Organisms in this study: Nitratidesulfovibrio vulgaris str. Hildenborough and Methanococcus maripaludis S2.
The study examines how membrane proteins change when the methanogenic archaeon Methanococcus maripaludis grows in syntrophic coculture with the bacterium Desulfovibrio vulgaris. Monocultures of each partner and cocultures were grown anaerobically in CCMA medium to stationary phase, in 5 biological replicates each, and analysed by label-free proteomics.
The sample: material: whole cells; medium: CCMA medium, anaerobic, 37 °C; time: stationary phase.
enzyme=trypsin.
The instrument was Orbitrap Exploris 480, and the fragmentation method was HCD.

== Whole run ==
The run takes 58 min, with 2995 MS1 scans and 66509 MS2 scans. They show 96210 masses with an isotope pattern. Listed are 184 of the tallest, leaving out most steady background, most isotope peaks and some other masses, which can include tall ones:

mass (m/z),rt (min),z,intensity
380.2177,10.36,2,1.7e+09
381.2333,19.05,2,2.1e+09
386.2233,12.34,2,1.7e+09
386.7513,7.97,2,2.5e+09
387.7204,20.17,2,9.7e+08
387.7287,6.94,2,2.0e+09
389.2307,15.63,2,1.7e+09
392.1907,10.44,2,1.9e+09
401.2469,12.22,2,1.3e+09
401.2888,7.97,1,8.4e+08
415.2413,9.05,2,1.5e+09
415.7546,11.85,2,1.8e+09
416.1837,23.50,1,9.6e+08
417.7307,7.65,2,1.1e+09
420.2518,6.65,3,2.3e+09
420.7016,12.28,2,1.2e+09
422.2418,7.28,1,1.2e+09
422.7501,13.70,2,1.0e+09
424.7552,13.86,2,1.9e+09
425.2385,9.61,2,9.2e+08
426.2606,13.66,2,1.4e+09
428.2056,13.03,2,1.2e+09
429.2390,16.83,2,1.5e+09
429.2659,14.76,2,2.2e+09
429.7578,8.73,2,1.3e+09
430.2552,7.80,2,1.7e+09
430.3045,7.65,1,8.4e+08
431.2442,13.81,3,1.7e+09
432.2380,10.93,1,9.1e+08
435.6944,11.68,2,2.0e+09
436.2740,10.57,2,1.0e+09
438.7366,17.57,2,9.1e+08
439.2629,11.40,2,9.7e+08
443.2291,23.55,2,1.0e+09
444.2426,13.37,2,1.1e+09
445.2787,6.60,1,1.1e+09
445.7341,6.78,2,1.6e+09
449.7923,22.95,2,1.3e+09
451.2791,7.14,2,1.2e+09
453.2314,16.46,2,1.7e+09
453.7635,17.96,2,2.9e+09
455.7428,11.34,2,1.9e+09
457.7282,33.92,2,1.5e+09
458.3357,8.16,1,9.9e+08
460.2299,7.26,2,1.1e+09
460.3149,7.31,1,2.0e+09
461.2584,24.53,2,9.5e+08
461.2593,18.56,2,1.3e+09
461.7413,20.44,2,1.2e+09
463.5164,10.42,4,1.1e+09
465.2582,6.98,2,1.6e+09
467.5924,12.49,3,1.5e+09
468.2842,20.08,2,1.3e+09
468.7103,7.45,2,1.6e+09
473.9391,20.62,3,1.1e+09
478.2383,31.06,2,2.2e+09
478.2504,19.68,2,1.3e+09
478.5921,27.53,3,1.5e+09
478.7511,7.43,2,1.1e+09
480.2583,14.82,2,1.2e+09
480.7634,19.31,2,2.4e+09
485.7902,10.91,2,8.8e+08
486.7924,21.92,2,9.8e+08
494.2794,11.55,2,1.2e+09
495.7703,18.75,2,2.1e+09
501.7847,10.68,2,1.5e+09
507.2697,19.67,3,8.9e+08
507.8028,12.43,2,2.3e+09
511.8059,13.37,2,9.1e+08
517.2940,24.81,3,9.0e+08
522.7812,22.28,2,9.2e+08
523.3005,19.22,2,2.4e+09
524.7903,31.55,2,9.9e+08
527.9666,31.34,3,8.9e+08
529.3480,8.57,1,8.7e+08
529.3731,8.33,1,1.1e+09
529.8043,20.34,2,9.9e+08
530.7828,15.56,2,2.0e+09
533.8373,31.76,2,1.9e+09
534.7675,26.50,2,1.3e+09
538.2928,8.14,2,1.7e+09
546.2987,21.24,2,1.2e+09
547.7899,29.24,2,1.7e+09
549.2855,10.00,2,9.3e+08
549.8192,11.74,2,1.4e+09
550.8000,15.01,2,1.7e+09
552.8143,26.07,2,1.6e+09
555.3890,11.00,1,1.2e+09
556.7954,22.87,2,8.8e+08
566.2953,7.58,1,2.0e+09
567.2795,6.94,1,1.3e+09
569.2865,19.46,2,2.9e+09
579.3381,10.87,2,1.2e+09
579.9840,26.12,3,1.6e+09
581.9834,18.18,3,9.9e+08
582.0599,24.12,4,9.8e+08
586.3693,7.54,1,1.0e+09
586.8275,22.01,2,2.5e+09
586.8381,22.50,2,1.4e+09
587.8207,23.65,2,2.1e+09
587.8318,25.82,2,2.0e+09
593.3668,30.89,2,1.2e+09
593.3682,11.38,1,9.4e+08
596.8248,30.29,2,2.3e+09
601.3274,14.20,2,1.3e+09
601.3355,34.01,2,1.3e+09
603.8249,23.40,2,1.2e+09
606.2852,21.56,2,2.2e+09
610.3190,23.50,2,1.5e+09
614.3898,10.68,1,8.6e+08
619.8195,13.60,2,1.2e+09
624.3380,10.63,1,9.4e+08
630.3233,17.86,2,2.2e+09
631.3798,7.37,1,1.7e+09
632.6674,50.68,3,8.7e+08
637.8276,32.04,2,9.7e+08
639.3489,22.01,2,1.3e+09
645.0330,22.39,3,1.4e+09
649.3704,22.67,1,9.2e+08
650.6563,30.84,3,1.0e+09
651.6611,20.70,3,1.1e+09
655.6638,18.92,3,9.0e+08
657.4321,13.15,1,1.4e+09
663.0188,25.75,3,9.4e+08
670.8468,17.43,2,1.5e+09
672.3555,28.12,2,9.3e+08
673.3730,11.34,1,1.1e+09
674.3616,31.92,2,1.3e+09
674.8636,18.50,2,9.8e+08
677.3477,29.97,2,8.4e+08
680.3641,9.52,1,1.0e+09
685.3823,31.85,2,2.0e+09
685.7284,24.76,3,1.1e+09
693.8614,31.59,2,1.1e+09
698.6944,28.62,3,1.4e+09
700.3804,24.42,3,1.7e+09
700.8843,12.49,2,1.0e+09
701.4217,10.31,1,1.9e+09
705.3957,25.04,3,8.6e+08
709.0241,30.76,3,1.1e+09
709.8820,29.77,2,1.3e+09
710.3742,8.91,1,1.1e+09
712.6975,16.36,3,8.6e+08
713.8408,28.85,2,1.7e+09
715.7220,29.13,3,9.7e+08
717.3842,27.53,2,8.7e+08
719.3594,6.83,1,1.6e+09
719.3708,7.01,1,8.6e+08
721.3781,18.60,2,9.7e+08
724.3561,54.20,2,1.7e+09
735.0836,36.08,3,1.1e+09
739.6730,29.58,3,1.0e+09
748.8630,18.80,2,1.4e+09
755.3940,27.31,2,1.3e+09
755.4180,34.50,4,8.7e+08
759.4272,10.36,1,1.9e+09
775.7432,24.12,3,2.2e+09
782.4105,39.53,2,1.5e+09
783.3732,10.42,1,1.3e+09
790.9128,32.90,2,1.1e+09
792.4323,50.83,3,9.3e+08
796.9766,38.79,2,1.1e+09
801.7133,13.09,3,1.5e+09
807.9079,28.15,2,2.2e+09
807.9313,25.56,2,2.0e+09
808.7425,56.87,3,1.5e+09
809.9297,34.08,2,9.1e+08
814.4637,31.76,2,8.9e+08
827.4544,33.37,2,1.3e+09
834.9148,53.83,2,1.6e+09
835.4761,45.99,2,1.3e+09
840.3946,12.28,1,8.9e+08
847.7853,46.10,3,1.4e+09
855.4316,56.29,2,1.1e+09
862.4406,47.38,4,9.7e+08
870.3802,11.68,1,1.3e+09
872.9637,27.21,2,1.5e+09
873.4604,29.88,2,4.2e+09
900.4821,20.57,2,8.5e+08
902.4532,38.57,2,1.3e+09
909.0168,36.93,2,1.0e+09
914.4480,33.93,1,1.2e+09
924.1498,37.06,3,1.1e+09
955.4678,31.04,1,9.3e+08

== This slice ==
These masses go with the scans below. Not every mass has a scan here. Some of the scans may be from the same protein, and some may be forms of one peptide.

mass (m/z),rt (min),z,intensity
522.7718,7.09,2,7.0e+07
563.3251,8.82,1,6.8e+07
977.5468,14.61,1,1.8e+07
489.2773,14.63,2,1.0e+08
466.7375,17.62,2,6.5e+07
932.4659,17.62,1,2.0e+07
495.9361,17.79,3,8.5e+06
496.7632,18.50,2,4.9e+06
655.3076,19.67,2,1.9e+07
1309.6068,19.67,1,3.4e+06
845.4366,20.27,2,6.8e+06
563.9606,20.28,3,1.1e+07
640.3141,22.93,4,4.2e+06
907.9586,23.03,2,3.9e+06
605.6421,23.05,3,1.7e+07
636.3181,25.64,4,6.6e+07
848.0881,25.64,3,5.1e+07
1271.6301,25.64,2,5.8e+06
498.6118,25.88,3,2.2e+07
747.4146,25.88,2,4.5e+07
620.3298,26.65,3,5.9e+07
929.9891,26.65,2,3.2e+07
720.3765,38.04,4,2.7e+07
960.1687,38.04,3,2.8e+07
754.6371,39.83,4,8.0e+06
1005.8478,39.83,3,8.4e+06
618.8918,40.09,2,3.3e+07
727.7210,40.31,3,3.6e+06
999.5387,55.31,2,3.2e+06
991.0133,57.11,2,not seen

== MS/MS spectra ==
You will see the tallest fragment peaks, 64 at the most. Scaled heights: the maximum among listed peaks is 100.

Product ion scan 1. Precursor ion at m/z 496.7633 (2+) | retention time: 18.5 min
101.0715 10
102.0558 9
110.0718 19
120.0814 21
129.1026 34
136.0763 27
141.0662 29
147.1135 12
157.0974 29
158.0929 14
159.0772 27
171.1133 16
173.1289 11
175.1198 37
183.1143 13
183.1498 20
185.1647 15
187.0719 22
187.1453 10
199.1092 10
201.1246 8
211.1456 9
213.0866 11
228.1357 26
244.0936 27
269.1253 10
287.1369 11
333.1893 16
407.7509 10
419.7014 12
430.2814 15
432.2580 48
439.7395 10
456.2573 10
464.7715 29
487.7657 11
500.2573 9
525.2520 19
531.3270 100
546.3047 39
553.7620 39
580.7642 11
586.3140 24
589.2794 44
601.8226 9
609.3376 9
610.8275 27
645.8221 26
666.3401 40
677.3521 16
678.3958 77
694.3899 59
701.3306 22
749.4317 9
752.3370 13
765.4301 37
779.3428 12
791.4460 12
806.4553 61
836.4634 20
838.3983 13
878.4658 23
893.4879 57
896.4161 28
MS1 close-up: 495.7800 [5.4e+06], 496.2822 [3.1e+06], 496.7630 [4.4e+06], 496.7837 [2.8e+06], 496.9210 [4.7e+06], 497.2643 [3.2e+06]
Annotation: 175.1198 = y1 +R; 333.1893 = y3 +SA; 432.2580 = y4 +V; 531.3270 = y5 +V; 678.3958 = y6 +F; 749.4317 = y7 +A; 806.4553 = y8 +G; 187.0719 = b2 +GE; 244.0936 = b3 +G; 158.0929 = y1-NH3; 159.0772 = a2; 102.0558 = Imm-E; 120.0814 = Imm-F
Best match: GEGAFVVSAR (prob. 99%)
Probable second peptide in the scan: VGAAYTALAR (2+), giving 157.0974 = b2; 228.1357 = b3; 430.2814 = y4; 694.3899 = y6; 765.4301 = y7; 836.4634 = y8; 893.4879 = y9

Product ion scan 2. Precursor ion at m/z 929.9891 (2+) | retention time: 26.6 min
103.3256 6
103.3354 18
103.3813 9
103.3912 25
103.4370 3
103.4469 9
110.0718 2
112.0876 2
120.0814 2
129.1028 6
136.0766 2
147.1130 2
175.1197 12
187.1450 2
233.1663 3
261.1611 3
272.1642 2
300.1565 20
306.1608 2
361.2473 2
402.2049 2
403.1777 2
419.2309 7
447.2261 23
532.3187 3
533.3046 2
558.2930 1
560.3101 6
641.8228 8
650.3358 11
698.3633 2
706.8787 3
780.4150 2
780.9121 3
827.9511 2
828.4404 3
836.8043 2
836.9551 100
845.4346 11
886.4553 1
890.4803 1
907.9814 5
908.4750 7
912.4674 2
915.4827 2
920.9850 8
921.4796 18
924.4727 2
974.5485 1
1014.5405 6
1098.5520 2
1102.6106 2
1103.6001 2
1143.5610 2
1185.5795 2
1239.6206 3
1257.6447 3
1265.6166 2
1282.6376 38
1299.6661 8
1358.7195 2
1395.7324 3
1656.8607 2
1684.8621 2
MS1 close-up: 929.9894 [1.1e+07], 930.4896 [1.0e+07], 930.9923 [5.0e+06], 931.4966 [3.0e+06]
Annotation: 175.1197 = y1 +R; 306.1608 = y2 +M; 845.4346 = y7; 558.2930 = y10++ +GGR; 1299.6661 = y12 +PS; 650.3358 = y12++; 706.8787 = y13++ +I; 780.4150 = y14++ +F; 836.9551 = y15++ +I; 300.1565 = b3 +ADI; 447.2261 = b4 +F; 560.3101 = b5 +I; 1014.5405 = b10; 1684.8621 = b16; 403.1777 = y3-NH3; 1098.5520 = y10-NH3; 1185.5795 = y11-NH3; 1282.6376 = y12-NH3; 641.8228 = y12-NH3++; 1395.7324 = y13-NH3; 698.3633 = y13-NH3++; 827.9511 = y15-H2O++; 828.4404 = y15-NH3++; 272.1642 = a3; 419.2309 = a4; 532.3187 = a5; 1656.8607 = a16; 920.9850 = p-H2O++; 921.4796 = p-NH3++; 233.1663 = internal IF-CO; 261.1611 = internal IF; 112.0876 = Imm-R-NH3; 120.0814 = Imm-F; 780.9121 = y14++ iso1
Best match: ADIFIPSGGRPNTINMR (prob. 99%)

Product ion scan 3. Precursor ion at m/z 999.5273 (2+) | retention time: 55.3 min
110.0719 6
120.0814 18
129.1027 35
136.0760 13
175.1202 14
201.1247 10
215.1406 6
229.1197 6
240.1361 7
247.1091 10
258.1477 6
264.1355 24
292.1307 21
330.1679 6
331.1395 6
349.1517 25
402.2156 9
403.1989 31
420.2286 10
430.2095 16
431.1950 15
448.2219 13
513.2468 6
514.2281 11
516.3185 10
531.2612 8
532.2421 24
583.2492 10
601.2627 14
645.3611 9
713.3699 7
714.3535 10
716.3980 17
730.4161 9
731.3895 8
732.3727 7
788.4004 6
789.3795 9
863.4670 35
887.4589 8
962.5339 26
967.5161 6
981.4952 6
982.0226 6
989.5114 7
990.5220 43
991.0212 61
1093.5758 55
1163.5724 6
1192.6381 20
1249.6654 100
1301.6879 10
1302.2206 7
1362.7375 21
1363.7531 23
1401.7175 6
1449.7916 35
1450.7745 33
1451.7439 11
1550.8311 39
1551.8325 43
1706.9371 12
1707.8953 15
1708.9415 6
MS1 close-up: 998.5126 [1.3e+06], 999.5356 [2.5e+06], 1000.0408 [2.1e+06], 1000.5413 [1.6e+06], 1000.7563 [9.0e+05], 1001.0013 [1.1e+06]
Annotation: 175.1202 = y1 +R; 516.3185 = y4 +EVL; 645.3611 = y5 +E; 716.3980 = y6 +A; 863.4670 = y7 +F; 962.5339 = y8 +V; 1093.5758 = y9 +M; 1192.6381 = y10 +V; 1249.6654 = y11 +G; 1362.7375 = y12 +L; 1449.7916 = y13 +S; 1550.8311 = y14 +T; 1706.9371 = y16 +GV; 292.1307 = b2 +QY; 349.1517 = b3 +G; 448.2219 = b4 +V; 331.1395 = b3-H2O; 430.2095 = b4-H2O; 431.1950 = b4-NH3; 531.2612 = b5-H2O; 532.2421 = b5-NH3; 788.4004 = b8-H2O; 789.3795 = b8-NH3; 887.4589 = b9-H2O; 264.1355 = a2; 420.2286 = a4; 990.5220 = p-H2O++; 991.0212 = p-NH3++; 201.1247 = internal VT; 229.1197 = internal EV; 240.1361 = internal GVT-H2O; 258.1477 = internal GVT; 120.0814 = Imm-F; 136.0760 = Imm-Y; 1551.8325 = y14 iso1
Best match: QYGVTSLGVMVFAEEVLR (prob. 99%)

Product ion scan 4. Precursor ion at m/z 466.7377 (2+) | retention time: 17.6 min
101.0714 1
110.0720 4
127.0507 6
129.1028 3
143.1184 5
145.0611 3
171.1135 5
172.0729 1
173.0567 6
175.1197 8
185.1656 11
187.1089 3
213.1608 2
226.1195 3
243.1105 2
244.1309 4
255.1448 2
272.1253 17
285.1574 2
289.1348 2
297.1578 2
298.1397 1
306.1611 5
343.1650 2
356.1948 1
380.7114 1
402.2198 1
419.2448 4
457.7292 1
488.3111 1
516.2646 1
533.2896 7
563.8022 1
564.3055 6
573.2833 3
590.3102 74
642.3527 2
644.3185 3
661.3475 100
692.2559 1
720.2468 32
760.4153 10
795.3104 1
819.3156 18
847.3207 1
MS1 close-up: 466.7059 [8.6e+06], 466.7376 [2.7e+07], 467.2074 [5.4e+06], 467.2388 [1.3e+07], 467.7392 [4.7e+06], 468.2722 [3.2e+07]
Annotation: 175.1197 = y1 +R; 306.1611 = y2 +M; 419.2448 = y3 +L; 533.2896 = y4 +N; 590.3102 = y5 +G; 661.3475 = y6 +A; 760.4153 = y7 +V; 380.7114 = y7++; 173.0567 = b2 +GD; 272.1253 = b3 +V; 343.1650 = b4 +A; 289.1348 = y2-NH3; 402.2198 = y3-NH3; 516.2646 = y4-NH3; 573.2833 = y5-NH3; 644.3185 = y6-NH3; 145.0611 = a2; 244.1309 = a3; 457.7292 = p-H2O++; 143.1184 = internal VA-CO; 171.1135 = internal VA; 172.0729 = internal GN; 243.1105 = internal AGN; 285.1574 = internal GNL; 356.1948 = internal AGNL
Best match: GDVAGNLMR (prob. 99%)

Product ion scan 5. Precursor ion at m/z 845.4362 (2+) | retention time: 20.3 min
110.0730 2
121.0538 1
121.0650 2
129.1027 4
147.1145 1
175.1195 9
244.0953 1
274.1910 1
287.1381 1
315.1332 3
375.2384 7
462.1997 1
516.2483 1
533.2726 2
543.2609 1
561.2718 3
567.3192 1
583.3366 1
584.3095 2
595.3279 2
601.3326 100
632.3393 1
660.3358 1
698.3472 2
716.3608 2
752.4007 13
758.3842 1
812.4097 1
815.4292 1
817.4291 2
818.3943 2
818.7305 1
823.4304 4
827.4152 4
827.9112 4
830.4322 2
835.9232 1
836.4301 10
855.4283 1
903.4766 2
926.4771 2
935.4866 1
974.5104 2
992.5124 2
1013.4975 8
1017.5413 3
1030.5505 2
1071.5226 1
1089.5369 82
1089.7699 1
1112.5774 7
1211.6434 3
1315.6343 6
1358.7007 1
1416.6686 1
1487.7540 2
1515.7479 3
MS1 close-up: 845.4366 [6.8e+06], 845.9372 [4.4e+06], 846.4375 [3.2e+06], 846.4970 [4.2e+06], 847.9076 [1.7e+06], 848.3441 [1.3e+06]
Annotation: 175.1195 = y1 +R; 274.1910 = y2 +V; 375.2384 = y3 +T; 601.3326 = y5 +PE; 716.3608 = y6 +D; 752.4007 = y14++; 244.0953 = b3 +GEG; 315.1332 = b4 +A; 462.1997 = b5 +F; 561.2718 = b6 +V; 660.3358 = b7 +V; 818.3943 = b9 +SA; 974.5104 = b10 +R; 1089.5369 = b11 +D; 1315.6343 = b13 +PE; 1416.6686 = b14 +T; 1515.7479 = b15 +V; 758.3842 = b15++; 584.3095 = y5-NH3; 698.3472 = y6-H2O; 855.4283 = y7-NH3; 926.4771 = y8-NH3; 1013.4975 = y9-NH3; 1112.5774 = y10-NH3; 1211.6434 = y11-NH3; 1358.7007 = y12-NH3; 543.2609 = b6-H2O; 1071.5226 = b11-H2O; 287.1381 = a4; 533.2726 = a6; 632.3393 = a7; 1487.7540 = a15; 836.4301 = p-H2O++
Best match: GEGAFVVSARDPETVR (prob. 99%)

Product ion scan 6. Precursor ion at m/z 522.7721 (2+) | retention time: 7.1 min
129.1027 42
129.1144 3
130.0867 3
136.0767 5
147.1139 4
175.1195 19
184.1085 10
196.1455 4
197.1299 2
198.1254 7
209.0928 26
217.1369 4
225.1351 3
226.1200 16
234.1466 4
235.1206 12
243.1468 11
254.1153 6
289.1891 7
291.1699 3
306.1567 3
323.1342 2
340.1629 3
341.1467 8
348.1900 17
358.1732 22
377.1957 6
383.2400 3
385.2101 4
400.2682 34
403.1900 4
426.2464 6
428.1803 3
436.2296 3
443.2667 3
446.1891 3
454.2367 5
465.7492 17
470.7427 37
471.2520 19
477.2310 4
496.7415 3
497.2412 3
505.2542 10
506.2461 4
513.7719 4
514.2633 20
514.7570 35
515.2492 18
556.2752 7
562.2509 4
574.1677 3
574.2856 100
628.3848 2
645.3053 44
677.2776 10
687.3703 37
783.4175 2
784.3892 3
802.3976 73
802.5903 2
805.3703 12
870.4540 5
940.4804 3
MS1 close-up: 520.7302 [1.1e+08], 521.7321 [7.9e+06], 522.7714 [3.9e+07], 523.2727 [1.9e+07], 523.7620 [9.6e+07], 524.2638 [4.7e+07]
Annotation: 147.1139 = y1 +K; 234.1466 = y2 +S; 291.1699 = y3 +G; 348.1900 = y4 +G; 477.2310 = y5 +E; 574.2856 = y6 +P; 687.3703 = y7 +I; 802.3976 = y8 +D; 465.7492 = y9++ +K; 243.1468 = b2 +NK; 358.1732 = b3 +D; 471.2520 = b4 +I; 129.1027 = y1-H2O; 130.0867 = y1-NH3; 556.2752 = y6-H2O; 784.3892 = y8-H2O; 225.1351 = b2-H2O; 226.1200 = b2-NH3; 340.1629 = b3-H2O; 341.1467 = b3-NH3; 454.2367 = b4-NH3; 443.2667 = a4; 513.7719 = p-H2O++; 514.2633 = p-NH3++; 428.1803 = internal PEGGS
Best match: NKDIPEGGSK (prob. 99%)

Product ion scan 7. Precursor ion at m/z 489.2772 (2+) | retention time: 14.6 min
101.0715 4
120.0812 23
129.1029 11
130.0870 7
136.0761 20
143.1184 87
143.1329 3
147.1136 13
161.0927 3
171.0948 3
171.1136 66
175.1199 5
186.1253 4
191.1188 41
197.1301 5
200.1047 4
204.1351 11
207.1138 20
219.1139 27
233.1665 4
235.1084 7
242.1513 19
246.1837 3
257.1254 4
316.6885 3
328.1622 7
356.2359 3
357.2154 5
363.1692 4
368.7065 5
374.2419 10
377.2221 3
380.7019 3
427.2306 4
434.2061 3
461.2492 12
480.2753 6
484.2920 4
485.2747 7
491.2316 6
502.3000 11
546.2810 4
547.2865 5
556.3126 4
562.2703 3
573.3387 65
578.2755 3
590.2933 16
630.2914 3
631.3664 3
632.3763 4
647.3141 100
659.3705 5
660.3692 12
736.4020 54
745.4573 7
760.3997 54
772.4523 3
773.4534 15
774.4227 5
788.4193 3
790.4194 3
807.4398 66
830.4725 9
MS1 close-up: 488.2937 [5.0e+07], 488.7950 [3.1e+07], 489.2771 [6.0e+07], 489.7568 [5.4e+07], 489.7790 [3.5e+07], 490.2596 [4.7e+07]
Annotation: 147.1136 = y1 +K; 246.1837 = y2 +V; 374.2419 = y3 +Q; 502.3000 = y4 +Q; 573.3387 = y5 +A; 736.4020 = y6 +Y; 368.7065 = y6++; 807.4398 = y7 +A; 171.1136 = b2 +GL; 242.1513 = b3 +A; 129.1029 = y1-H2O; 130.0870 = y1-NH3; 357.2154 = y3-NH3; 484.2920 = y4-H2O; 485.2747 = y4-NH3; 556.3126 = y5-NH3; 790.4194 = y7-NH3; 143.1184 = a2; 480.2753 = p-H2O++; 200.1047 = internal AQ; 207.1138 = internal AY-CO; 235.1084 = internal AY; 257.1254 = internal QQ; 328.1622 = internal AQQ; 363.1692 = internal YAQ; 427.2306 = internal AQQV; 434.2061 = internal AYAQ; 101.0715 = Imm-Q; 136.0761 = Imm-Y
Best match: GLAYAQQVK (prob. 99%)
Probable second peptide in the scan: AFIGESQAR (2+), giving 175.1199 = y1; 219.1139 = b2; 461.2492 = y4; 590.2933 = y5; 647.3141 = y6; 760.3997 = y7

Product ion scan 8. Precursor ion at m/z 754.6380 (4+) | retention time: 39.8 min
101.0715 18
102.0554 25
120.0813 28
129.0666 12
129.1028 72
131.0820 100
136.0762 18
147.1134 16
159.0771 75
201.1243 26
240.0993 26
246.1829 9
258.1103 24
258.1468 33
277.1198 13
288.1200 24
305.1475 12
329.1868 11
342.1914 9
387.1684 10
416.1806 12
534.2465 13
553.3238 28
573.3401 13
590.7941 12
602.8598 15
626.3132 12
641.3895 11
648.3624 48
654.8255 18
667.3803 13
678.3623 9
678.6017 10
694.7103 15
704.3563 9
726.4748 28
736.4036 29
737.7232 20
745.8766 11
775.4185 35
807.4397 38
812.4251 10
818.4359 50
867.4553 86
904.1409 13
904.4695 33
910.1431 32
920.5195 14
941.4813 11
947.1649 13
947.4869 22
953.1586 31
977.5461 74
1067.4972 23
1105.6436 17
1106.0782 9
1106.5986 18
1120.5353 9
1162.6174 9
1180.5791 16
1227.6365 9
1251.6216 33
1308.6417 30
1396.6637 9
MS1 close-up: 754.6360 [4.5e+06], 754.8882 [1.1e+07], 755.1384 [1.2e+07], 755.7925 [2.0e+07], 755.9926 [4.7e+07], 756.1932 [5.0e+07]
Against scan 7, this peptide measures about 2037.98 Da heavier. Shared peaks include scan 7's y1, y2, y5, y6 and y7.
Annotation: 147.1134 = y1 +K; 246.1829 = y2 +V; 573.3401 = y5 +AQQ; 736.4036 = y6 +Y; 807.4397 = y7 +A; 920.5195 = y8 +L; 977.5461 = y9 +G; 1105.6436 = y10 +K; 553.3238 = y10++; 602.8598 = y11++ +V; 667.3803 = y12++ +E; 694.7103 = y18+++; 1106.0782 = y19++ +E; 737.7232 = y19+++; 1162.6174 = y20++ +L; 775.4185 = y20+++; 818.4359 = y21+++ +E; 867.4553 = y22+++ +F; 910.1431 = y23+++ +Q; 953.1586 = y24+++ +E; 159.0771 = b2 +SA; 288.1200 = b3 +E; 416.1806 = b4 +Q; 129.1028 = y1-H2O; 131.0820 = a2; 240.0993 = internal EQ-H2O; 258.1103 = internal EQ; 277.1198 = internal FE; 101.0715 = Imm-Q; 102.0554 = Imm-E; 120.0813 = Imm-F; 136.0762 = Imm-Y
Best match: SAEQFELESNRLYDEVKGLAYAQQVK (prob. 99%)

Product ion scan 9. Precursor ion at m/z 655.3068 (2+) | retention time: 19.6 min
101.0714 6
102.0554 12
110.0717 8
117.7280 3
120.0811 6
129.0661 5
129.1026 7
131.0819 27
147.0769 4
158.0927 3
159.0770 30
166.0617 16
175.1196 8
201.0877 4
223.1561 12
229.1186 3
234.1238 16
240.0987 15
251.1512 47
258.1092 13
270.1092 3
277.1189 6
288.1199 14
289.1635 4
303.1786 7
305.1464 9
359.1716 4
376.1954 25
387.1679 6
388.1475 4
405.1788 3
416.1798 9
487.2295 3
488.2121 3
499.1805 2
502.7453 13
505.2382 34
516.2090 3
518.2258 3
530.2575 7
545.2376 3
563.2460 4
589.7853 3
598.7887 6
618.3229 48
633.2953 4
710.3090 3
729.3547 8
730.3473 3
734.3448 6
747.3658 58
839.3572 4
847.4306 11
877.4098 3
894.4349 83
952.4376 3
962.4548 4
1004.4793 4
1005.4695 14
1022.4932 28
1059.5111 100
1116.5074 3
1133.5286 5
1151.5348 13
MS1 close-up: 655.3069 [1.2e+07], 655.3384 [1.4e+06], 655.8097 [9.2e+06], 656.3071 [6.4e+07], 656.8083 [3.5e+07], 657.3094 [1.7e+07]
Against scan 8, the neutral mass is about 1705.92 Da lighter. Recurring here: that scan's b2, b3 and b4.
Annotation: 175.1196 = y1 +R; 289.1635 = y2 +N; 376.1954 = y3 +S; 505.2382 = y4 +E; 618.3229 = y5 +L; 747.3658 = y6 +E; 894.4349 = y7 +F; 1022.4932 = y8 +Q; 1151.5348 = y9 +E; 159.0770 = b2 +SA; 288.1199 = b3 +E; 416.1798 = b4 +Q; 563.2460 = b5 +F; 158.0927 = y1-NH3; 359.1716 = y3-NH3; 487.2295 = y4-H2O; 488.2121 = y4-NH3; 729.3547 = y6-H2O; 877.4098 = y7-NH3; 1004.4793 = y8-H2O; 1005.4695 = y8-NH3; 502.7453 = y8-H2O++; 1133.5286 = y9-H2O; 270.1092 = b3-H2O; 545.2376 = b5-H2O; 131.0819 = a2; 201.0877 = internal AE; 240.0987 = internal EQ-H2O; 258.1092 = internal EQ; 277.1189 = internal FE; 387.1679 = internal EQF-H2O; 405.1788 = internal EQF; 101.0714 = Imm-Q; 102.0554 = Imm-E; 120.0811 = Imm-F
Best match: SAEQFELESNR (prob. 99%)

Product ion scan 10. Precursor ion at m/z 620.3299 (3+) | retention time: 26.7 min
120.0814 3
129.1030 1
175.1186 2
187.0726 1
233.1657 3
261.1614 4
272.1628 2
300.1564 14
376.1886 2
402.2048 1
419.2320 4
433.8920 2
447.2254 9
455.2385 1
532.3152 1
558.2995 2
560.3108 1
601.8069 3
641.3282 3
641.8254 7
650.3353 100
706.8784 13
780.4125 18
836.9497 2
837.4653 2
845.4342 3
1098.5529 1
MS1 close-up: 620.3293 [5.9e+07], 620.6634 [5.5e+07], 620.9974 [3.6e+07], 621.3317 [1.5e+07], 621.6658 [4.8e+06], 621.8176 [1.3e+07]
The same neutral mass as scan 2, at another charge and at about the same time. Recurring here: that scan's b4, b5, y1, y7, y12++, y13++, y14++ and y15++.
Annotation: 175.1186 = y1 +R; 845.4342 = y7; 601.8069 = y11++; 650.3353 = y12++ +P; 706.8784 = y13++ +I; 780.4125 = y14++ +F; 836.9497 = y15++ +I; 187.0726 = b2 +AD; 300.1564 = b3 +I; 447.2254 = b4 +F; 560.3108 = b5 +I; 1098.5529 = y10-NH3; 641.3282 = y12-H2O++; 641.8254 = y12-NH3++; 272.1628 = a3; 419.2320 = a4; 532.3152 = a5; 233.1657 = internal IF-CO; 261.1614 = internal IF; 376.1886 = internal DIF; 455.2385 = internal PSGGR; 120.0814 = Imm-F
Best match: ADIFIPSGGRPNTINMR (prob. 99%)

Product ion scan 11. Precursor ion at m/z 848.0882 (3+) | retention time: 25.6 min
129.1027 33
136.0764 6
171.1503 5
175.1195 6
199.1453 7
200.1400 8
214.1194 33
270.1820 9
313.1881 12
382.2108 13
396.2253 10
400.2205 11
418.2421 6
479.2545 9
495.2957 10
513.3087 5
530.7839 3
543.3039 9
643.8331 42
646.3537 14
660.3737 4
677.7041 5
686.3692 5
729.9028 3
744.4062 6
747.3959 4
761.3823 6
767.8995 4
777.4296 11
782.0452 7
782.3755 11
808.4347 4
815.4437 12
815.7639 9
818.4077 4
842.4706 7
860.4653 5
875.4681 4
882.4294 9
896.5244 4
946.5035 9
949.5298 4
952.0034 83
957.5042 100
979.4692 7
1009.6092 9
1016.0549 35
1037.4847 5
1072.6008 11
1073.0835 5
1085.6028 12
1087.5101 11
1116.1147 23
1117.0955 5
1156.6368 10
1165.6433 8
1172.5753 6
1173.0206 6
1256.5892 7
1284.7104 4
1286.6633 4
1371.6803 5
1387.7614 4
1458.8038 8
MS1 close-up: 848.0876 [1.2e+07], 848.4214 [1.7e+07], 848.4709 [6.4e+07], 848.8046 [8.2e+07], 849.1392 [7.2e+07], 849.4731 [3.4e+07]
Annotation: 175.1195 = y1 +R; 530.7839 = y9++; 1286.6633 = y11 +PE; 643.8331 = y11++; 818.4077 = y14++ +AYD; 882.4294 = y16++ +GA; 979.4692 = y18++ +GH; 1087.5101 = y20++ +TD; 1172.5753 = y22++ +AV; 782.0452 = y22+++; 199.1453 = b2 +VV; 270.1820 = b3 +A; 1256.5892 = b13; 171.1503 = a2; 136.0764 = Imm-Y; 782.3755 = y22+++ iso1
Best match: VVAVTDGHGAAYDPEGLDRAELMR (prob. 90%)
Probable second peptide in the scan: VNVSIKPSALYSQAKPVDVEGSVR (3+), giving 214.1194 = b2; 313.1881 = b3; 400.2205 = b4; 418.2421 = y4; 513.3087 = b5; 646.3537 = y6; 761.3823 = y7; 896.5244 = b9; 957.5042 = y9; 1009.6092 = b10; 1085.6028 = y10; 1156.6368 = y11; 1387.7614 = b13; 1458.8038 = b14

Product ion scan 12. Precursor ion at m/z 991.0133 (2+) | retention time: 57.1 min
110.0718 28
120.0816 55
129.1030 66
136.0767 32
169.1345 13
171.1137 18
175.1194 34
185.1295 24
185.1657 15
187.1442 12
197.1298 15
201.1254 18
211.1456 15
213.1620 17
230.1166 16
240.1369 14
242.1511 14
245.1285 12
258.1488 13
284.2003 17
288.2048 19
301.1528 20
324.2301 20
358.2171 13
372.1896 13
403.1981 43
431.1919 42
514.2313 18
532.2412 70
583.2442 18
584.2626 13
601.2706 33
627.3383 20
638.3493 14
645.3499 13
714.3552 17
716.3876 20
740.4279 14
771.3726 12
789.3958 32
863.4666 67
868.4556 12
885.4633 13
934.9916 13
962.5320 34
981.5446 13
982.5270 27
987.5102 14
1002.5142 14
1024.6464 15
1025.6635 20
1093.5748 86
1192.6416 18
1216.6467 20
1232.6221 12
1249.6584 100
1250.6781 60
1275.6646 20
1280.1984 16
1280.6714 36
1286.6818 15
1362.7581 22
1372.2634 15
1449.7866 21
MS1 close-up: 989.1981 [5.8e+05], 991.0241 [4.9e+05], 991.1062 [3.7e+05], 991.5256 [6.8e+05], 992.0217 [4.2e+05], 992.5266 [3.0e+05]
Compared with scan 3, this peptide measures about 17.03 Da lighter. Shared peaks include scan 3's y6, y7, y8, y9, y10, y11, y12 and y13. Shifted by that mass: scan 3's b4 to 431.1919.
Annotation: 175.1194 = y1 +R; 288.2048 = y2 +L; 645.3499 = y5 +EEV; 716.3876 = y6 +A; 863.4666 = y7 +F; 962.5320 = y8 +V; 1093.5748 = y9 +M; 1192.6416 = y10 +V; 1249.6584 = y11 +G; 1362.7581 = y12 +L; 1449.7866 = y13 +S; 431.1919 = b4; 532.2412 = b5 +T; 627.3383 = y5-H2O; 1232.6221 = y11-NH3; 514.2313 = b5-H2O; 601.2706 = b6-H2O; 714.3552 = b7-H2O; 771.3726 = b8-H2O; 403.1981 = a4; 171.1137 = internal LG; 185.1657 = internal VL-CO; 201.1254 = internal VT; 213.1620 = internal VL; 120.0816 = Imm-F; 136.0767 = Imm-Y
Best match: [Gln->pyro-Glu]-QYGVTSLGVMVFAEEVLR (prob. 99%)

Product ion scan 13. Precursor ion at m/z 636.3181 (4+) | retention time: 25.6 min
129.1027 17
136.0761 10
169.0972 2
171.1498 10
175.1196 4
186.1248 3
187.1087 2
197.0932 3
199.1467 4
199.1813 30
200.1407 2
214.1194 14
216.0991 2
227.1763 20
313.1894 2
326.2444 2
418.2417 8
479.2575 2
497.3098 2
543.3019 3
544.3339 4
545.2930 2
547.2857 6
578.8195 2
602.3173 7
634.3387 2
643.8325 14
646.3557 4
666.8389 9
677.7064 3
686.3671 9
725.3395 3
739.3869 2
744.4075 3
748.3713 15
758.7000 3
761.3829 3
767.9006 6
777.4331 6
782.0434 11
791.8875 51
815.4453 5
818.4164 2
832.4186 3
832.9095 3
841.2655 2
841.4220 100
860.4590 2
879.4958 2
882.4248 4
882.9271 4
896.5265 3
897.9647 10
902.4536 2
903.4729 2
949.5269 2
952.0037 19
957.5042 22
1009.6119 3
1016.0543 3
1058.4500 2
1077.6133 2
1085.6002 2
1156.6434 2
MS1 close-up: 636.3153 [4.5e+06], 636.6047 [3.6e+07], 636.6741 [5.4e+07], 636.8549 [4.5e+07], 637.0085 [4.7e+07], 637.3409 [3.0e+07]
Same neutral mass as scan 11, at another charge and at about the same time. Shared peaks include that scan's b2, y1, y11++, y16++ and y22+++.
Annotation: 175.1196 = y1 +R; 643.8325 = y11++; 882.4248 = y16++; 725.3395 = y20+++; 782.0434 = y22+++ +AV; 199.1467 = b2 +VV; 818.4164 = b9-H2O; 171.1498 = a2; 136.0761 = Imm-Y; 882.9271 = y16++ iso1
Best match: VVAVTDGHGAAYDPEGLDRAELMR (prob. 60%)
Probable second peptide in the scan: VNVSIKPSALYSQAKPVDVEGSVR (4+), giving 214.1194 = b2; 313.1894 = b3; 418.2417 = y4; 547.2857 = y5; 646.3557 = y6; 761.3829 = y7; 896.5265 = b9; 957.5042 = y9; 1009.6119 = b10; 1085.6002 = y10; 1156.6434 = y11

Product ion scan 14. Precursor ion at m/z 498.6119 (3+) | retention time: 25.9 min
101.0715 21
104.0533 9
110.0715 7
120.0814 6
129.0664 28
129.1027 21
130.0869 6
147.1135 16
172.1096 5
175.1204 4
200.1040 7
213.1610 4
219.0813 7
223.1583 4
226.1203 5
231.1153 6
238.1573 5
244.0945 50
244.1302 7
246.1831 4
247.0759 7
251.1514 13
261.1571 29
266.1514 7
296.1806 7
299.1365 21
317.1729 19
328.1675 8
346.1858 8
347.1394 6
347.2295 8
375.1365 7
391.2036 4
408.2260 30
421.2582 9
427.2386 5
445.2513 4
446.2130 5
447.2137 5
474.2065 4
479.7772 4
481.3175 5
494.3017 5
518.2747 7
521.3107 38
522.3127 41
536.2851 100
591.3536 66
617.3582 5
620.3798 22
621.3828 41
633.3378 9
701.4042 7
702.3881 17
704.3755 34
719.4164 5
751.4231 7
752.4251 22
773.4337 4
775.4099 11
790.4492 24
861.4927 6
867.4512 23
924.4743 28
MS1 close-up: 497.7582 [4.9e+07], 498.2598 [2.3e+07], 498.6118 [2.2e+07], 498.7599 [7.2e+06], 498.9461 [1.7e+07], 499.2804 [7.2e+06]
Annotation: 147.1135 = y1 +K; 246.1831 = y2 +V; 347.2295 = y3 +T; 494.3017 = y4 +F; 591.3536 = y5 +P; 296.1806 = y5++; 719.4164 = y6 +Q; 790.4492 = y7 +A; 861.4927 = y8 +A; 479.7772 = y9++ +P; 251.1514 = b2 +HL; 421.2582 = b4 +GI; 536.2851 = b5 +D; 633.3378 = b6 +P; 317.1729 = b6++; 704.3755 = b7 +A; 775.4099 = b8 +A; 129.1027 = y1-H2O; 130.0869 = y1-NH3; 701.4042 = y6-H2O; 702.3881 = y6-NH3; 518.2747 = b5-H2O; 223.1583 = a2; 172.1096 = internal AQ-CO; 200.1040 = internal AQ; 226.1203 = internal QP; 101.0715 = Imm-Q; 110.0715 = Imm-H; 120.0814 = Imm-F
Best match: HLGIDPAAQPFTVK (prob. 99%)
Probable second peptide in the scan: AGDMVLFNK (2+), giving 129.0664 = b2; 244.0945 = b3; 261.1571 = y2; 375.1365 = b4; 408.2260 = y3; 474.2065 = b5; 521.3107 = y4; 620.3798 = y5; 751.4231 = y6

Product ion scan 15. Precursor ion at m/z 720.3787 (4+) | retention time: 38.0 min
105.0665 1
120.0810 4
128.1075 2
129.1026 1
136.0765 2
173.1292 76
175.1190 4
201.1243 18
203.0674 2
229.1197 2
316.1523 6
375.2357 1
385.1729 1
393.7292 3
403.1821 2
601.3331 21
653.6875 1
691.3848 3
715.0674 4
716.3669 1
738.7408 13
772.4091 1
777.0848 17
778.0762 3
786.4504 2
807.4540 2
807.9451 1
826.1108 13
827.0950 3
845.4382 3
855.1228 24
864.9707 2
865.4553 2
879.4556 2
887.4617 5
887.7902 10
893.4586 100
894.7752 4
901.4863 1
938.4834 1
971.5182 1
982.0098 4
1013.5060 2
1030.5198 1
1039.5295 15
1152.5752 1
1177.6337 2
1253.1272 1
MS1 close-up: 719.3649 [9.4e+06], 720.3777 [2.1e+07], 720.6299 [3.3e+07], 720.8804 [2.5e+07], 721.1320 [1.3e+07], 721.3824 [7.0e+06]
Compared with scan 5, the neutral mass is about 1188.63 Da heavier. Recurring here: that scan's y1, y3, y5 and y6.
Annotation: 175.1190 = y1 +R; 375.2357 = y3 +TV; 601.3331 = y5 +PE; 716.3669 = y6 +D; 1030.5198 = y9 +SAR; 845.4382 = y16++; 653.6875 = y18+++ +LR; 691.3848 = y19+++ +L; 715.0674 = y20+++ +A; 738.7408 = y21+++ +A; 777.0848 = y22+++ +D; 826.1108 = y23+++ +F; 855.1228 = y24+++ +S; 893.4586 = y25+++ +D; 201.1243 = b2 +SI; 316.1523 = b3 +D; 403.1821 = b4 +S; 1013.5060 = y9-NH3; 971.5182 = y18-NH3++; 385.1729 = b4-H2O; 173.1292 = a2; 203.0674 = internal DS; 229.1197 = internal ID; 120.0810 = Imm-F
Best match: SIDSFDAALLRGEGAFVVSARDPETVR (prob. 99%)

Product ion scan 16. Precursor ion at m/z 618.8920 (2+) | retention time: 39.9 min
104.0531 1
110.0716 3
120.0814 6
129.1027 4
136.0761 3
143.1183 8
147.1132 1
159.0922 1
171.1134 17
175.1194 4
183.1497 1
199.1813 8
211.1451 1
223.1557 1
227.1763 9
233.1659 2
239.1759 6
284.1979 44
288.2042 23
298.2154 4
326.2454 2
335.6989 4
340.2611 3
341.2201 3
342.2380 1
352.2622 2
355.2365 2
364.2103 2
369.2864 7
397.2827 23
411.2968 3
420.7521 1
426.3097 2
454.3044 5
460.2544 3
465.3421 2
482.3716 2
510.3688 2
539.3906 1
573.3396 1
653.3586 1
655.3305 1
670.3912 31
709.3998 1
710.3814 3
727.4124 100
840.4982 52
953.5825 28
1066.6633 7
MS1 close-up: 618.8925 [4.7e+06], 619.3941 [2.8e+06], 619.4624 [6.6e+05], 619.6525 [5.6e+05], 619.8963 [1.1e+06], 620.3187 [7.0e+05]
Annotation: 175.1194 = y1 +R; 288.2042 = y2 +I; 460.2544 = y4 +GD; 573.3396 = y5 +L; 670.3912 = y6 +P; 335.6989 = y6++; 727.4124 = y7 +G; 364.2103 = y7++; 840.4982 = y8 +L; 420.7521 = y8++; 953.5825 = y9 +L; 1066.6633 = y10 +I; 171.1134 = b2 +AV; 284.1979 = b3 +I; 397.2827 = b4 +L; 510.3688 = b5 +L; 653.3586 = y6-NH3; 709.3998 = y7-H2O; 710.3814 = y7-NH3; 143.1183 = a2; 369.2864 = a4; 482.3716 = a5; 183.1497 = internal PL-CO; 199.1813 = internal IL-CO; 211.1451 = internal PL; 227.1763 = internal IL; 326.2454 = internal VIL; 340.2611 = internal ILL
Best match: AVILLGPLGDIR (prob. 99%)

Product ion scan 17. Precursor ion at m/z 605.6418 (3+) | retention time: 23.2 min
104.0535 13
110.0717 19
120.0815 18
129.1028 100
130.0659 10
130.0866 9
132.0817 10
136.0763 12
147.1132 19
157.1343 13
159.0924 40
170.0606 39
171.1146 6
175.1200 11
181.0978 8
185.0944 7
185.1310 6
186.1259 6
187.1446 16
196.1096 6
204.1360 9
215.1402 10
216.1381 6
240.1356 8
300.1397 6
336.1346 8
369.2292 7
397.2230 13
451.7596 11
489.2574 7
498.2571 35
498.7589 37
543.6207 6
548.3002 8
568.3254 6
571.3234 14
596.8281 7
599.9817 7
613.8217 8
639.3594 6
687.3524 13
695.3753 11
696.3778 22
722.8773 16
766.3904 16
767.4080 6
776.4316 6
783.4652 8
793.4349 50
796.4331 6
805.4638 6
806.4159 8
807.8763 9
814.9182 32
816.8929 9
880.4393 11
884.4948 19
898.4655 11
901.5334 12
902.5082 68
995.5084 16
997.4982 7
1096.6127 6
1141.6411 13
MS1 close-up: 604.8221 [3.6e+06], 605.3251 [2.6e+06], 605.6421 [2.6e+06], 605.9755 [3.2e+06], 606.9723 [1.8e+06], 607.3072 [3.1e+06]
Annotation: 147.1132 = y1 +K; 568.3254 = y5; 639.3594 = y6 +A; 696.3778 = y7 +G; 793.4349 = y8 +P; 397.2230 = y8++; 548.3002 = y11++ +SSK; 613.8217 = y12++ +M; 687.3524 = y13++ +F; 722.8773 = y14++ +A; 766.3904 = y15++ +S; 814.9182 = y16++ +P; 129.1028 = y1-H2O; 130.0866 = y1-NH3; 104.0535 = Imm-M; 110.0717 = Imm-H; 120.0815 = Imm-F; 159.0924 = Imm-W
Best match: WPSAFMSSKPGAGINHK (prob. 99%)

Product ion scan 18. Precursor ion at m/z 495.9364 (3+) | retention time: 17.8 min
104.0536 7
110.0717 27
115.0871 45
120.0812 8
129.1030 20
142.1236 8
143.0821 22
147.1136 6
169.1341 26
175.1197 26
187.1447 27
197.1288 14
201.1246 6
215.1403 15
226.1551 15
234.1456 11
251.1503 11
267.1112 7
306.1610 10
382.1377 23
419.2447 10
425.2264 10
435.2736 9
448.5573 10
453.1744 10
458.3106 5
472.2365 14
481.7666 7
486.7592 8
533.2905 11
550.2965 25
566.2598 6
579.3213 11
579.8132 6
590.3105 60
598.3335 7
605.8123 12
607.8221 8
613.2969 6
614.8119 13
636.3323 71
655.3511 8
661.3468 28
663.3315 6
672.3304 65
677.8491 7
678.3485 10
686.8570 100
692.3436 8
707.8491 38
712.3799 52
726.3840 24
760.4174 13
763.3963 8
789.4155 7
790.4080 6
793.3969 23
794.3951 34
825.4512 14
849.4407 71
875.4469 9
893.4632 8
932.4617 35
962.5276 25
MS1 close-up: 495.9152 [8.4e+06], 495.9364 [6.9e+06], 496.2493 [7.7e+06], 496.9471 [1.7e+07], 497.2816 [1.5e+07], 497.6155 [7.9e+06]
Relative to scan 4, the neutral mass is about 553.33 Da heavier. The peaks in common include that scan's y1, y2, y3, y4, y5, y6 and y7. Shifted by that mass: scan 4's b2 to 726.3840 (b8 here), b3 to 825.4512 (b9 here).
Annotation: 175.1197 = y1 +R; 306.1610 = y2 +M; 419.2447 = y3 +L; 533.2905 = y4 +N; 590.3105 = y5 +G; 661.3468 = y6 +A; 760.4174 = y7 +V; 875.4469 = y8 +D; 932.4617 = y9 +G; 607.8221 = y12++ +GPK; 636.3323 = y13++ +G; 686.8570 = y14++ +T; 215.1403 = b2 +IT; 726.3840 = b8; 825.4512 = b9 +V; 677.8491 = y14-H2O++; 678.3485 = y14-NH3++; 197.1288 = b2-H2O; 187.1447 = a2; 104.0536 = Imm-M
Best match: ITGGPKGDVAGNLMR (prob. 99%)
Probable second peptide in the scan: AADEHLHGGYFIR (3+), giving 143.0821 = b2; 435.2736 = y3; 598.3335 = y4; 712.3799 = y6; 849.4407 = y7; 962.5276 = y8

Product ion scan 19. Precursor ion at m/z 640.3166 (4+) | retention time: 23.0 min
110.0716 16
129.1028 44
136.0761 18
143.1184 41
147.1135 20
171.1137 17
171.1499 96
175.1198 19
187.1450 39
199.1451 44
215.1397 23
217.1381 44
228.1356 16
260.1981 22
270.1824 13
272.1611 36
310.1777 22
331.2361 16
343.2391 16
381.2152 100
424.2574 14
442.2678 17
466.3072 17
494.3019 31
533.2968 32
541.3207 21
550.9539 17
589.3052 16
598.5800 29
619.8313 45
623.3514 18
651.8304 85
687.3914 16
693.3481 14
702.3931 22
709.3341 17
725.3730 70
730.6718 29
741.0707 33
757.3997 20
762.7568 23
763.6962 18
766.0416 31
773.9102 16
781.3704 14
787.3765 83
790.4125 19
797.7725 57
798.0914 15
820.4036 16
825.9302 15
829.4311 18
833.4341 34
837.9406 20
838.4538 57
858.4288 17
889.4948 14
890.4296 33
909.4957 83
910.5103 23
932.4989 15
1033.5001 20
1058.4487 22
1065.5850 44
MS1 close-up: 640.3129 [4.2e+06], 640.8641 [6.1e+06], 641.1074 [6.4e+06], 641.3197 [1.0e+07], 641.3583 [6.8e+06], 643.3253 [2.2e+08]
Relative to scan 11, this peptide measures about 15.99 Da heavier. Shared peaks include scan 11's b2, b3 and y1. Moved by the same mass, divided by the ion's charge: scan 11's y11++ to 651.8304, y16++ to 890.4296, y22+++ to 787.3765.
Annotation: 175.1198 = y1 +R; 651.8304 = y11++; 890.4296 = y16++; 730.6718 = y20+++; 763.6962 = y21+++ +V; 787.3765 = y22+++ +A; 820.4036 = y23+++ +V; 199.1451 = b2 +VV; 270.1824 = b3 +A; 619.8313 = y11-CH4SO++; 858.4288 = y16-CH4SO++; 171.1499 = a2; 110.0716 = Imm-H; 136.0761 = Imm-Y
Best match: VVAVTDGHGAAYDPEGLDRAELM[Oxidation]R (prob. 90%)
Probable second peptide in the scan: TLGVAIGNELHR (2+), giving 215.1397 = b2; 272.1611 = b3; 442.2678 = b5; 725.3730 = y6; 838.4538 = y7; 909.4957 = y8; 1065.5850 = y10

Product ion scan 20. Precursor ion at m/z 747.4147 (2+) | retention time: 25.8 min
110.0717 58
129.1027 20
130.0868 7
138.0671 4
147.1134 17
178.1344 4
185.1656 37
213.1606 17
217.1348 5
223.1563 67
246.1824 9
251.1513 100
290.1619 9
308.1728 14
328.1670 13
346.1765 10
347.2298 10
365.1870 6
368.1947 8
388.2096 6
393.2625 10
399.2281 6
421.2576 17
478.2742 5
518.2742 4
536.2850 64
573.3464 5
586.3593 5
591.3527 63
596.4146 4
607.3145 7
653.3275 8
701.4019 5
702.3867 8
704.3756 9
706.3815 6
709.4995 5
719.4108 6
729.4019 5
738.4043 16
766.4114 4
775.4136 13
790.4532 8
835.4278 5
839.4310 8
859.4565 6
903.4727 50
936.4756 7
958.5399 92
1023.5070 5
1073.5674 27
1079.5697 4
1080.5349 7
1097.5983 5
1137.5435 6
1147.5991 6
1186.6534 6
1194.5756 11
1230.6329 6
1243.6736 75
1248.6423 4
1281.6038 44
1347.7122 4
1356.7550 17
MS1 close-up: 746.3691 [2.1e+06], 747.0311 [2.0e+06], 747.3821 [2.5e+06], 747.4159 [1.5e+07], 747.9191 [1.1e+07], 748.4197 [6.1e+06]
Same neutral mass as scan 14, at another charge and at about the same time. Recurring here: that scan's b7, b8, y1, y2, y3, y5, y6 and y7.
Annotation: 147.1134 = y1 +K; 246.1824 = y2 +V; 347.2298 = y3 +T; 591.3527 = y5 +PF; 719.4108 = y6 +Q; 790.4532 = y7 +A; 958.5399 = y9 +PA; 1073.5674 = y10 +D; 1186.6534 = y11 +I; 1243.6736 = y12 +G; 1356.7550 = y13 +L; 251.1513 = b2 +HL; 308.1728 = b3 +G; 421.2576 = b4 +I; 536.2850 = b5 +D; 704.3756 = b7 +PA; 775.4136 = b8 +A; 388.2096 = b8++; 903.4727 = b9 +Q; 1147.5991 = b11 +PF; 1248.6423 = b12 +T; 1347.7122 = b13 +V; 129.1027 = y1-H2O; 130.0868 = y1-NH3; 573.3464 = y5-H2O; 701.4019 = y6-H2O; 702.3867 = y6-NH3; 290.1619 = b3-H2O; 518.2742 = b5-H2O; 1230.6329 = b12-H2O; 223.1563 = a2; 393.2625 = a4; 738.4043 = p-H2O++; 328.1670 = internal PFT-H2O; 346.1765 = internal PFT; 368.1947 = internal PAAQ; 399.2281 = internal LGID; 110.0717 = Imm-H
Best match: HLGIDPAAQPFTVK (prob. 99%)
Probable second peptide in the scan: IVSGGGSTEVELSMK (2+), giving 213.1606 = b2; 365.1870 = y3; 478.2742 = y4; 607.3145 = y5; 706.3815 = y6; 835.4278 = y7; 936.4756 = y8; 1023.5070 = y9; 1080.5349 = y10; 1137.5435 = y11; 1194.5756 = y12; 1281.6038 = y13

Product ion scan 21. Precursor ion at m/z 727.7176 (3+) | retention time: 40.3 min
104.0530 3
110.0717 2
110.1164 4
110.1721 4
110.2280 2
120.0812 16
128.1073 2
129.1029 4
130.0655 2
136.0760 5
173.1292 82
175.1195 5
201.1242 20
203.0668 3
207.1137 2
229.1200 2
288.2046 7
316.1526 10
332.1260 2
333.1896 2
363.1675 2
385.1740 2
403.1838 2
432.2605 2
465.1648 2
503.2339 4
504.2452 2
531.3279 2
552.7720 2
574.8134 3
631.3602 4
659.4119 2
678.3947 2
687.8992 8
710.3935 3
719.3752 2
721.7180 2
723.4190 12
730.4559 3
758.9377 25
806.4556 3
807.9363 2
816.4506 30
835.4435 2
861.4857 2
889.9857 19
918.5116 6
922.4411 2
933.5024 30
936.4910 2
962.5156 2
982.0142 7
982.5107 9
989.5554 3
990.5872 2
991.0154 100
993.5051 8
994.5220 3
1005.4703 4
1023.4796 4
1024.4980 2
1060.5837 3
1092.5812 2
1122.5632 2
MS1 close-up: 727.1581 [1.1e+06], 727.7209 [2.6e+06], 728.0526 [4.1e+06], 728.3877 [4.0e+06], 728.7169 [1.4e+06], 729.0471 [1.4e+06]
Relative to scan 15, this peptide measures about 697.35 Da lighter. The peaks in common include that scan's b2, b3, b4 and y1.
Annotation: 175.1195 = y1 +R; 333.1896 = y3 +SA; 432.2605 = y4 +V; 531.3279 = y5 +V; 678.3947 = y6 +F; 806.4556 = y8 +GA; 574.8134 = y11++ +RGE; 631.3602 = y12++ +L; 687.8992 = y13++ +L; 723.4190 = y14++ +A; 758.9377 = y15++ +A; 816.4506 = y16++ +D; 889.9857 = y17++ +F; 933.5024 = y18++ +S; 991.0154 = y19++ +D; 201.1242 = b2 +SI; 316.1526 = b3 +D; 403.1838 = b4 +S; 807.9363 = y16-NH3++; 982.0142 = y19-H2O++; 982.5107 = y19-NH3++; 385.1740 = b4-H2O; 173.1292 = a2; 721.7180 = p-H2O+++; 203.0668 = internal DS; 229.1200 = internal ID; 465.1648 = internal DSFD; 120.0812 = Imm-F
Best match: SIDSFDAALLRGEGAFVVSAR (prob. 99%)

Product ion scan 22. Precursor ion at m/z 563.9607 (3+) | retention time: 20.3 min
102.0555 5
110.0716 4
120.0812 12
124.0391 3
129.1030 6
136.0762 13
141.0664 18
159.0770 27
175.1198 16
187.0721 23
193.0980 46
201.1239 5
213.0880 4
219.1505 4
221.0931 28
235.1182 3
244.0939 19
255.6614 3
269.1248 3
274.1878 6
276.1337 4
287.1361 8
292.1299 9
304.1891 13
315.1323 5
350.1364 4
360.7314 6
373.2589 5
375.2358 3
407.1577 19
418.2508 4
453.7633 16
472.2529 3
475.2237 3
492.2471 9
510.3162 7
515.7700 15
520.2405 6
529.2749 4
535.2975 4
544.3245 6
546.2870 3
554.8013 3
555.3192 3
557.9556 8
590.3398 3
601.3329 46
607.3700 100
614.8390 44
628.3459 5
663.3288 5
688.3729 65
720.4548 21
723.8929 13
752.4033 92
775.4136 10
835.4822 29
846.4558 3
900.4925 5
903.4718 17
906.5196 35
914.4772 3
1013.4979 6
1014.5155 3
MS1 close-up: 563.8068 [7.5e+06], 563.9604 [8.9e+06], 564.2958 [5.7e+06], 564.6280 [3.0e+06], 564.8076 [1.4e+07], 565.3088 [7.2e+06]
The same neutral mass as scan 5, in a different charge state and at about the same time. Shared peaks include that scan's b3, b4, y1, y2, y3, y5 and y14++.
Annotation: 175.1198 = y1 +R; 274.1878 = y2 +V; 375.2358 = y3 +T; 601.3329 = y5 +PE; 472.2529 = y8++ +ARD; 515.7700 = y9++ +S; 614.8390 = y11++ +VV; 688.3729 = y12++ +F; 723.8929 = y13++ +A; 752.4033 = y14++ +G; 187.0721 = b2 +GE; 244.0939 = b3 +G; 315.1323 = b4 +A; 1013.4979 = y9-NH3; 159.0770 = a2; 287.1361 = a4; 557.9556 = p-H2O+++; 201.1239 = internal TV; 213.0880 = internal DP; 276.1337 = internal GAF; 102.0555 = Imm-E; 120.0812 = Imm-F
Best match: GEGAFVVSARDPETVR (prob. 99%)
Probable second peptide in the scan: GYADLPHVVR (2+), giving 221.0931 = b2; 292.1299 = b3; 373.2589 = y3; 407.1577 = b4; 510.3162 = y4; 520.2405 = b5; 607.3700 = y5; 720.4548 = y6; 835.4822 = y7; 906.5196 = y8

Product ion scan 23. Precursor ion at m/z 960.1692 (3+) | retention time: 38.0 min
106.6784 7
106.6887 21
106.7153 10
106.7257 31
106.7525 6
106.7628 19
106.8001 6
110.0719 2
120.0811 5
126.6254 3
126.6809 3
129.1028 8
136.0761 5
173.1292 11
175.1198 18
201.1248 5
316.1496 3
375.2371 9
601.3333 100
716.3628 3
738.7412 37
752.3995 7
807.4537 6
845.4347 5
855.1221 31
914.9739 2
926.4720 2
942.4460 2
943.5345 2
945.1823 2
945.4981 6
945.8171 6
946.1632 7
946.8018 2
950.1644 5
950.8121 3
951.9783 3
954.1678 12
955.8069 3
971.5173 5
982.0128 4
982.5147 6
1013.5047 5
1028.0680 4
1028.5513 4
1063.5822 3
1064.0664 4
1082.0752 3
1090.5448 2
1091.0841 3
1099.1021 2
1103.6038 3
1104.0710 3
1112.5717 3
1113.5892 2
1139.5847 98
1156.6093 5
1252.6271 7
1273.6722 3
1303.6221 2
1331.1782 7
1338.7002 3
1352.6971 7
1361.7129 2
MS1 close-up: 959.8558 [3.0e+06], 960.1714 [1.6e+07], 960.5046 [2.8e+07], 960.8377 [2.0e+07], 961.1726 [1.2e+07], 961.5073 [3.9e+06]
Same neutral mass as scan 15, at another charge and at about the same time. Shared peaks include scan 15's b2, b3, y1, y3, y5, y6, y16++ and y24+++.
Annotation: 175.1198 = y1 +R; 375.2371 = y3 +TV; 601.3333 = y5 +PE; 716.3628 = y6 +D; 752.3995 = y14++; 845.4347 = y16++ +GE; 855.1221 = y24+++; 201.1248 = b2 +SI; 316.1496 = b3 +D; 1082.0752 = b21++; 1139.5847 = b22++ +D; 1252.6271 = b24++ +PE; 1352.6971 = b26++ +TV; 926.4720 = y8-NH3; 1013.5047 = y9-NH3; 1112.5717 = y10-NH3; 914.9739 = y17-NH3++; 971.5173 = y18-NH3++; 1028.0680 = y19-NH3++; 1063.5822 = y20-NH3++; 1099.1021 = y21-NH3++; 1156.6093 = y22-NH3++; 1273.6722 = y24-NH3++; 1331.1782 = y25-NH3++; 173.1292 = a2; 954.1678 = p-H2O+++; 120.0811 = Imm-F
Best match: SIDSFDAALLRGEGAFVVSARDPETVR (prob. 90%)

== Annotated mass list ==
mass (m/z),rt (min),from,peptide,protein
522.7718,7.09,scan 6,NKDIPEGGSK,Glu/Leu/Phe/Val dehydrogenase family protein (Q72DG5)
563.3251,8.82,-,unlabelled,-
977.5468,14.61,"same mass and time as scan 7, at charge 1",GLAYAQQVK,Glu/Leu/Phe/Val dehydrogenase family protein (Q72DG5)
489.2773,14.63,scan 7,GLAYAQQVK,Glu/Leu/Phe/Val dehydrogenase family protein (Q72DG5)
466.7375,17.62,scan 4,GDVAGNLMR,Glu/Leu/Phe/Val dehydrogenase family protein (Q72DG5)
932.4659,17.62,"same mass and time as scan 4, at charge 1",GDVAGNLMR,Glu/Leu/Phe/Val dehydrogenase family protein (Q72DG5)
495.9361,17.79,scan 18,ITGGPKGDVAGNLMR,Glu/Leu/Phe/Val dehydrogenase family protein (Q72DG5)
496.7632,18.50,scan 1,GEGAFVVSAR,Glu/Leu/Phe/Val dehydrogenase family protein (Q72DG5)
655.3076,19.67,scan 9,SAEQFELESNR,Glu/Leu/Phe/Val dehydrogenase family protein (Q72DG5)
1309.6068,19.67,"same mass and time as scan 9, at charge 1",SAEQFELESNR,Glu/Leu/Phe/Val dehydrogenase family protein (Q72DG5)
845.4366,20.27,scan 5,GEGAFVVSARDPETVR,Glu/Leu/Phe/Val dehydrogenase family protein (Q72DG5)
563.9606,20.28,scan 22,GEGAFVVSARDPETVR,Glu/Leu/Phe/Val dehydrogenase family protein (Q72DG5)
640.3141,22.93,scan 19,VVAVTDGHGAAYDPEGLDRAELM[Oxidation]R,Glu/Leu/Phe/Val dehydrogenase family protein (Q72DG5)
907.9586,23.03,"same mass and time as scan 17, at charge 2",WPSAFMSSKPGAGINHK,Glu/Leu/Phe/Val dehydrogenase family protein (Q72DG5)
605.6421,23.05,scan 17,WPSAFMSSKPGAGINHK,Glu/Leu/Phe/Val dehydrogenase family protein (Q72DG5)
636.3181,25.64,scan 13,VVAVTDGHGAAYDPEGLDRAELMR (uncertain),"Glu/Leu/Phe/Val dehydrogenase family protein (Q72DG5), if the peptide is right"
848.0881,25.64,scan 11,VVAVTDGHGAAYDPEGLDRAELMR,Glu/Leu/Phe/Val dehydrogenase family protein (Q72DG5)
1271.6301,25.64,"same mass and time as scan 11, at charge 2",VVAVTDGHGAAYDPEGLDRAELMR,Glu/Leu/Phe/Val dehydrogenase family protein (Q72DG5)
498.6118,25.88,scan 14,HLGIDPAAQPFTVK,Glu/Leu/Phe/Val dehydrogenase family protein (Q72DG5)
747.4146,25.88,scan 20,HLGIDPAAQPFTVK,Glu/Leu/Phe/Val dehydrogenase family protein (Q72DG5)
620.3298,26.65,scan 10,ADIFIPSGGRPNTINMR,Glu/Leu/Phe/Val dehydrogenase family protein (Q72DG5)
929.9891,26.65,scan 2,ADIFIPSGGRPNTINMR,Glu/Leu/Phe/Val dehydrogenase family protein (Q72DG5)
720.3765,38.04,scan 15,SIDSFDAALLRGEGAFVVSARDPETVR,Glu/Leu/Phe/Val dehydrogenase family protein (Q72DG5)
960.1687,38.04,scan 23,SIDSFDAALLRGEGAFVVSARDPETVR,Glu/Leu/Phe/Val dehydrogenase family protein (Q72DG5)
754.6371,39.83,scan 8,SAEQFELESNRLYDEVKGLAYAQQVK,Glu/Leu/Phe/Val dehydrogenase family protein (Q72DG5)
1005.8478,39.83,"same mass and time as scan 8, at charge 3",SAEQFELESNRLYDEVKGLAYAQQVK,Glu/Leu/Phe/Val dehydrogenase family protein (Q72DG5)
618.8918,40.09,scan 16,AVILLGPLGDIR,Glu/Leu/Phe/Val dehydrogenase family protein (Q72DG5)
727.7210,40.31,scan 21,SIDSFDAALLRGEGAFVVSAR,Glu/Leu/Phe/Val dehydrogenase family protein (Q72DG5)
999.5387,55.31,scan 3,QYGVTSLGVMVFAEEVLR,Glu/Leu/Phe/Val dehydrogenase family protein (Q72DG5)
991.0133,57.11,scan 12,[Gln->pyro-Glu]-QYGVTSLGVMVFAEEVLR,Glu/Leu/Phe/Val dehydrogenase family protein (Q72DG5)

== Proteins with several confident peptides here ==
- Scans 1, 2, 3, 4, 5, 6, 7, 8, 9, 10, 11, 12, 14, 15, 16, 17, 18, 19, 20, 21, 22 and 23: 16 peptides of Glu/Leu/Phe/Val dehydrogenase family protein (DVU_0964, Q72DG5, Nitratidesulfovibrio vulgaris). These scans cover residues 475-522, 585-648, 660-683, 690-716 and 727-743 of its 997 residues. Scan 13 may belong here too.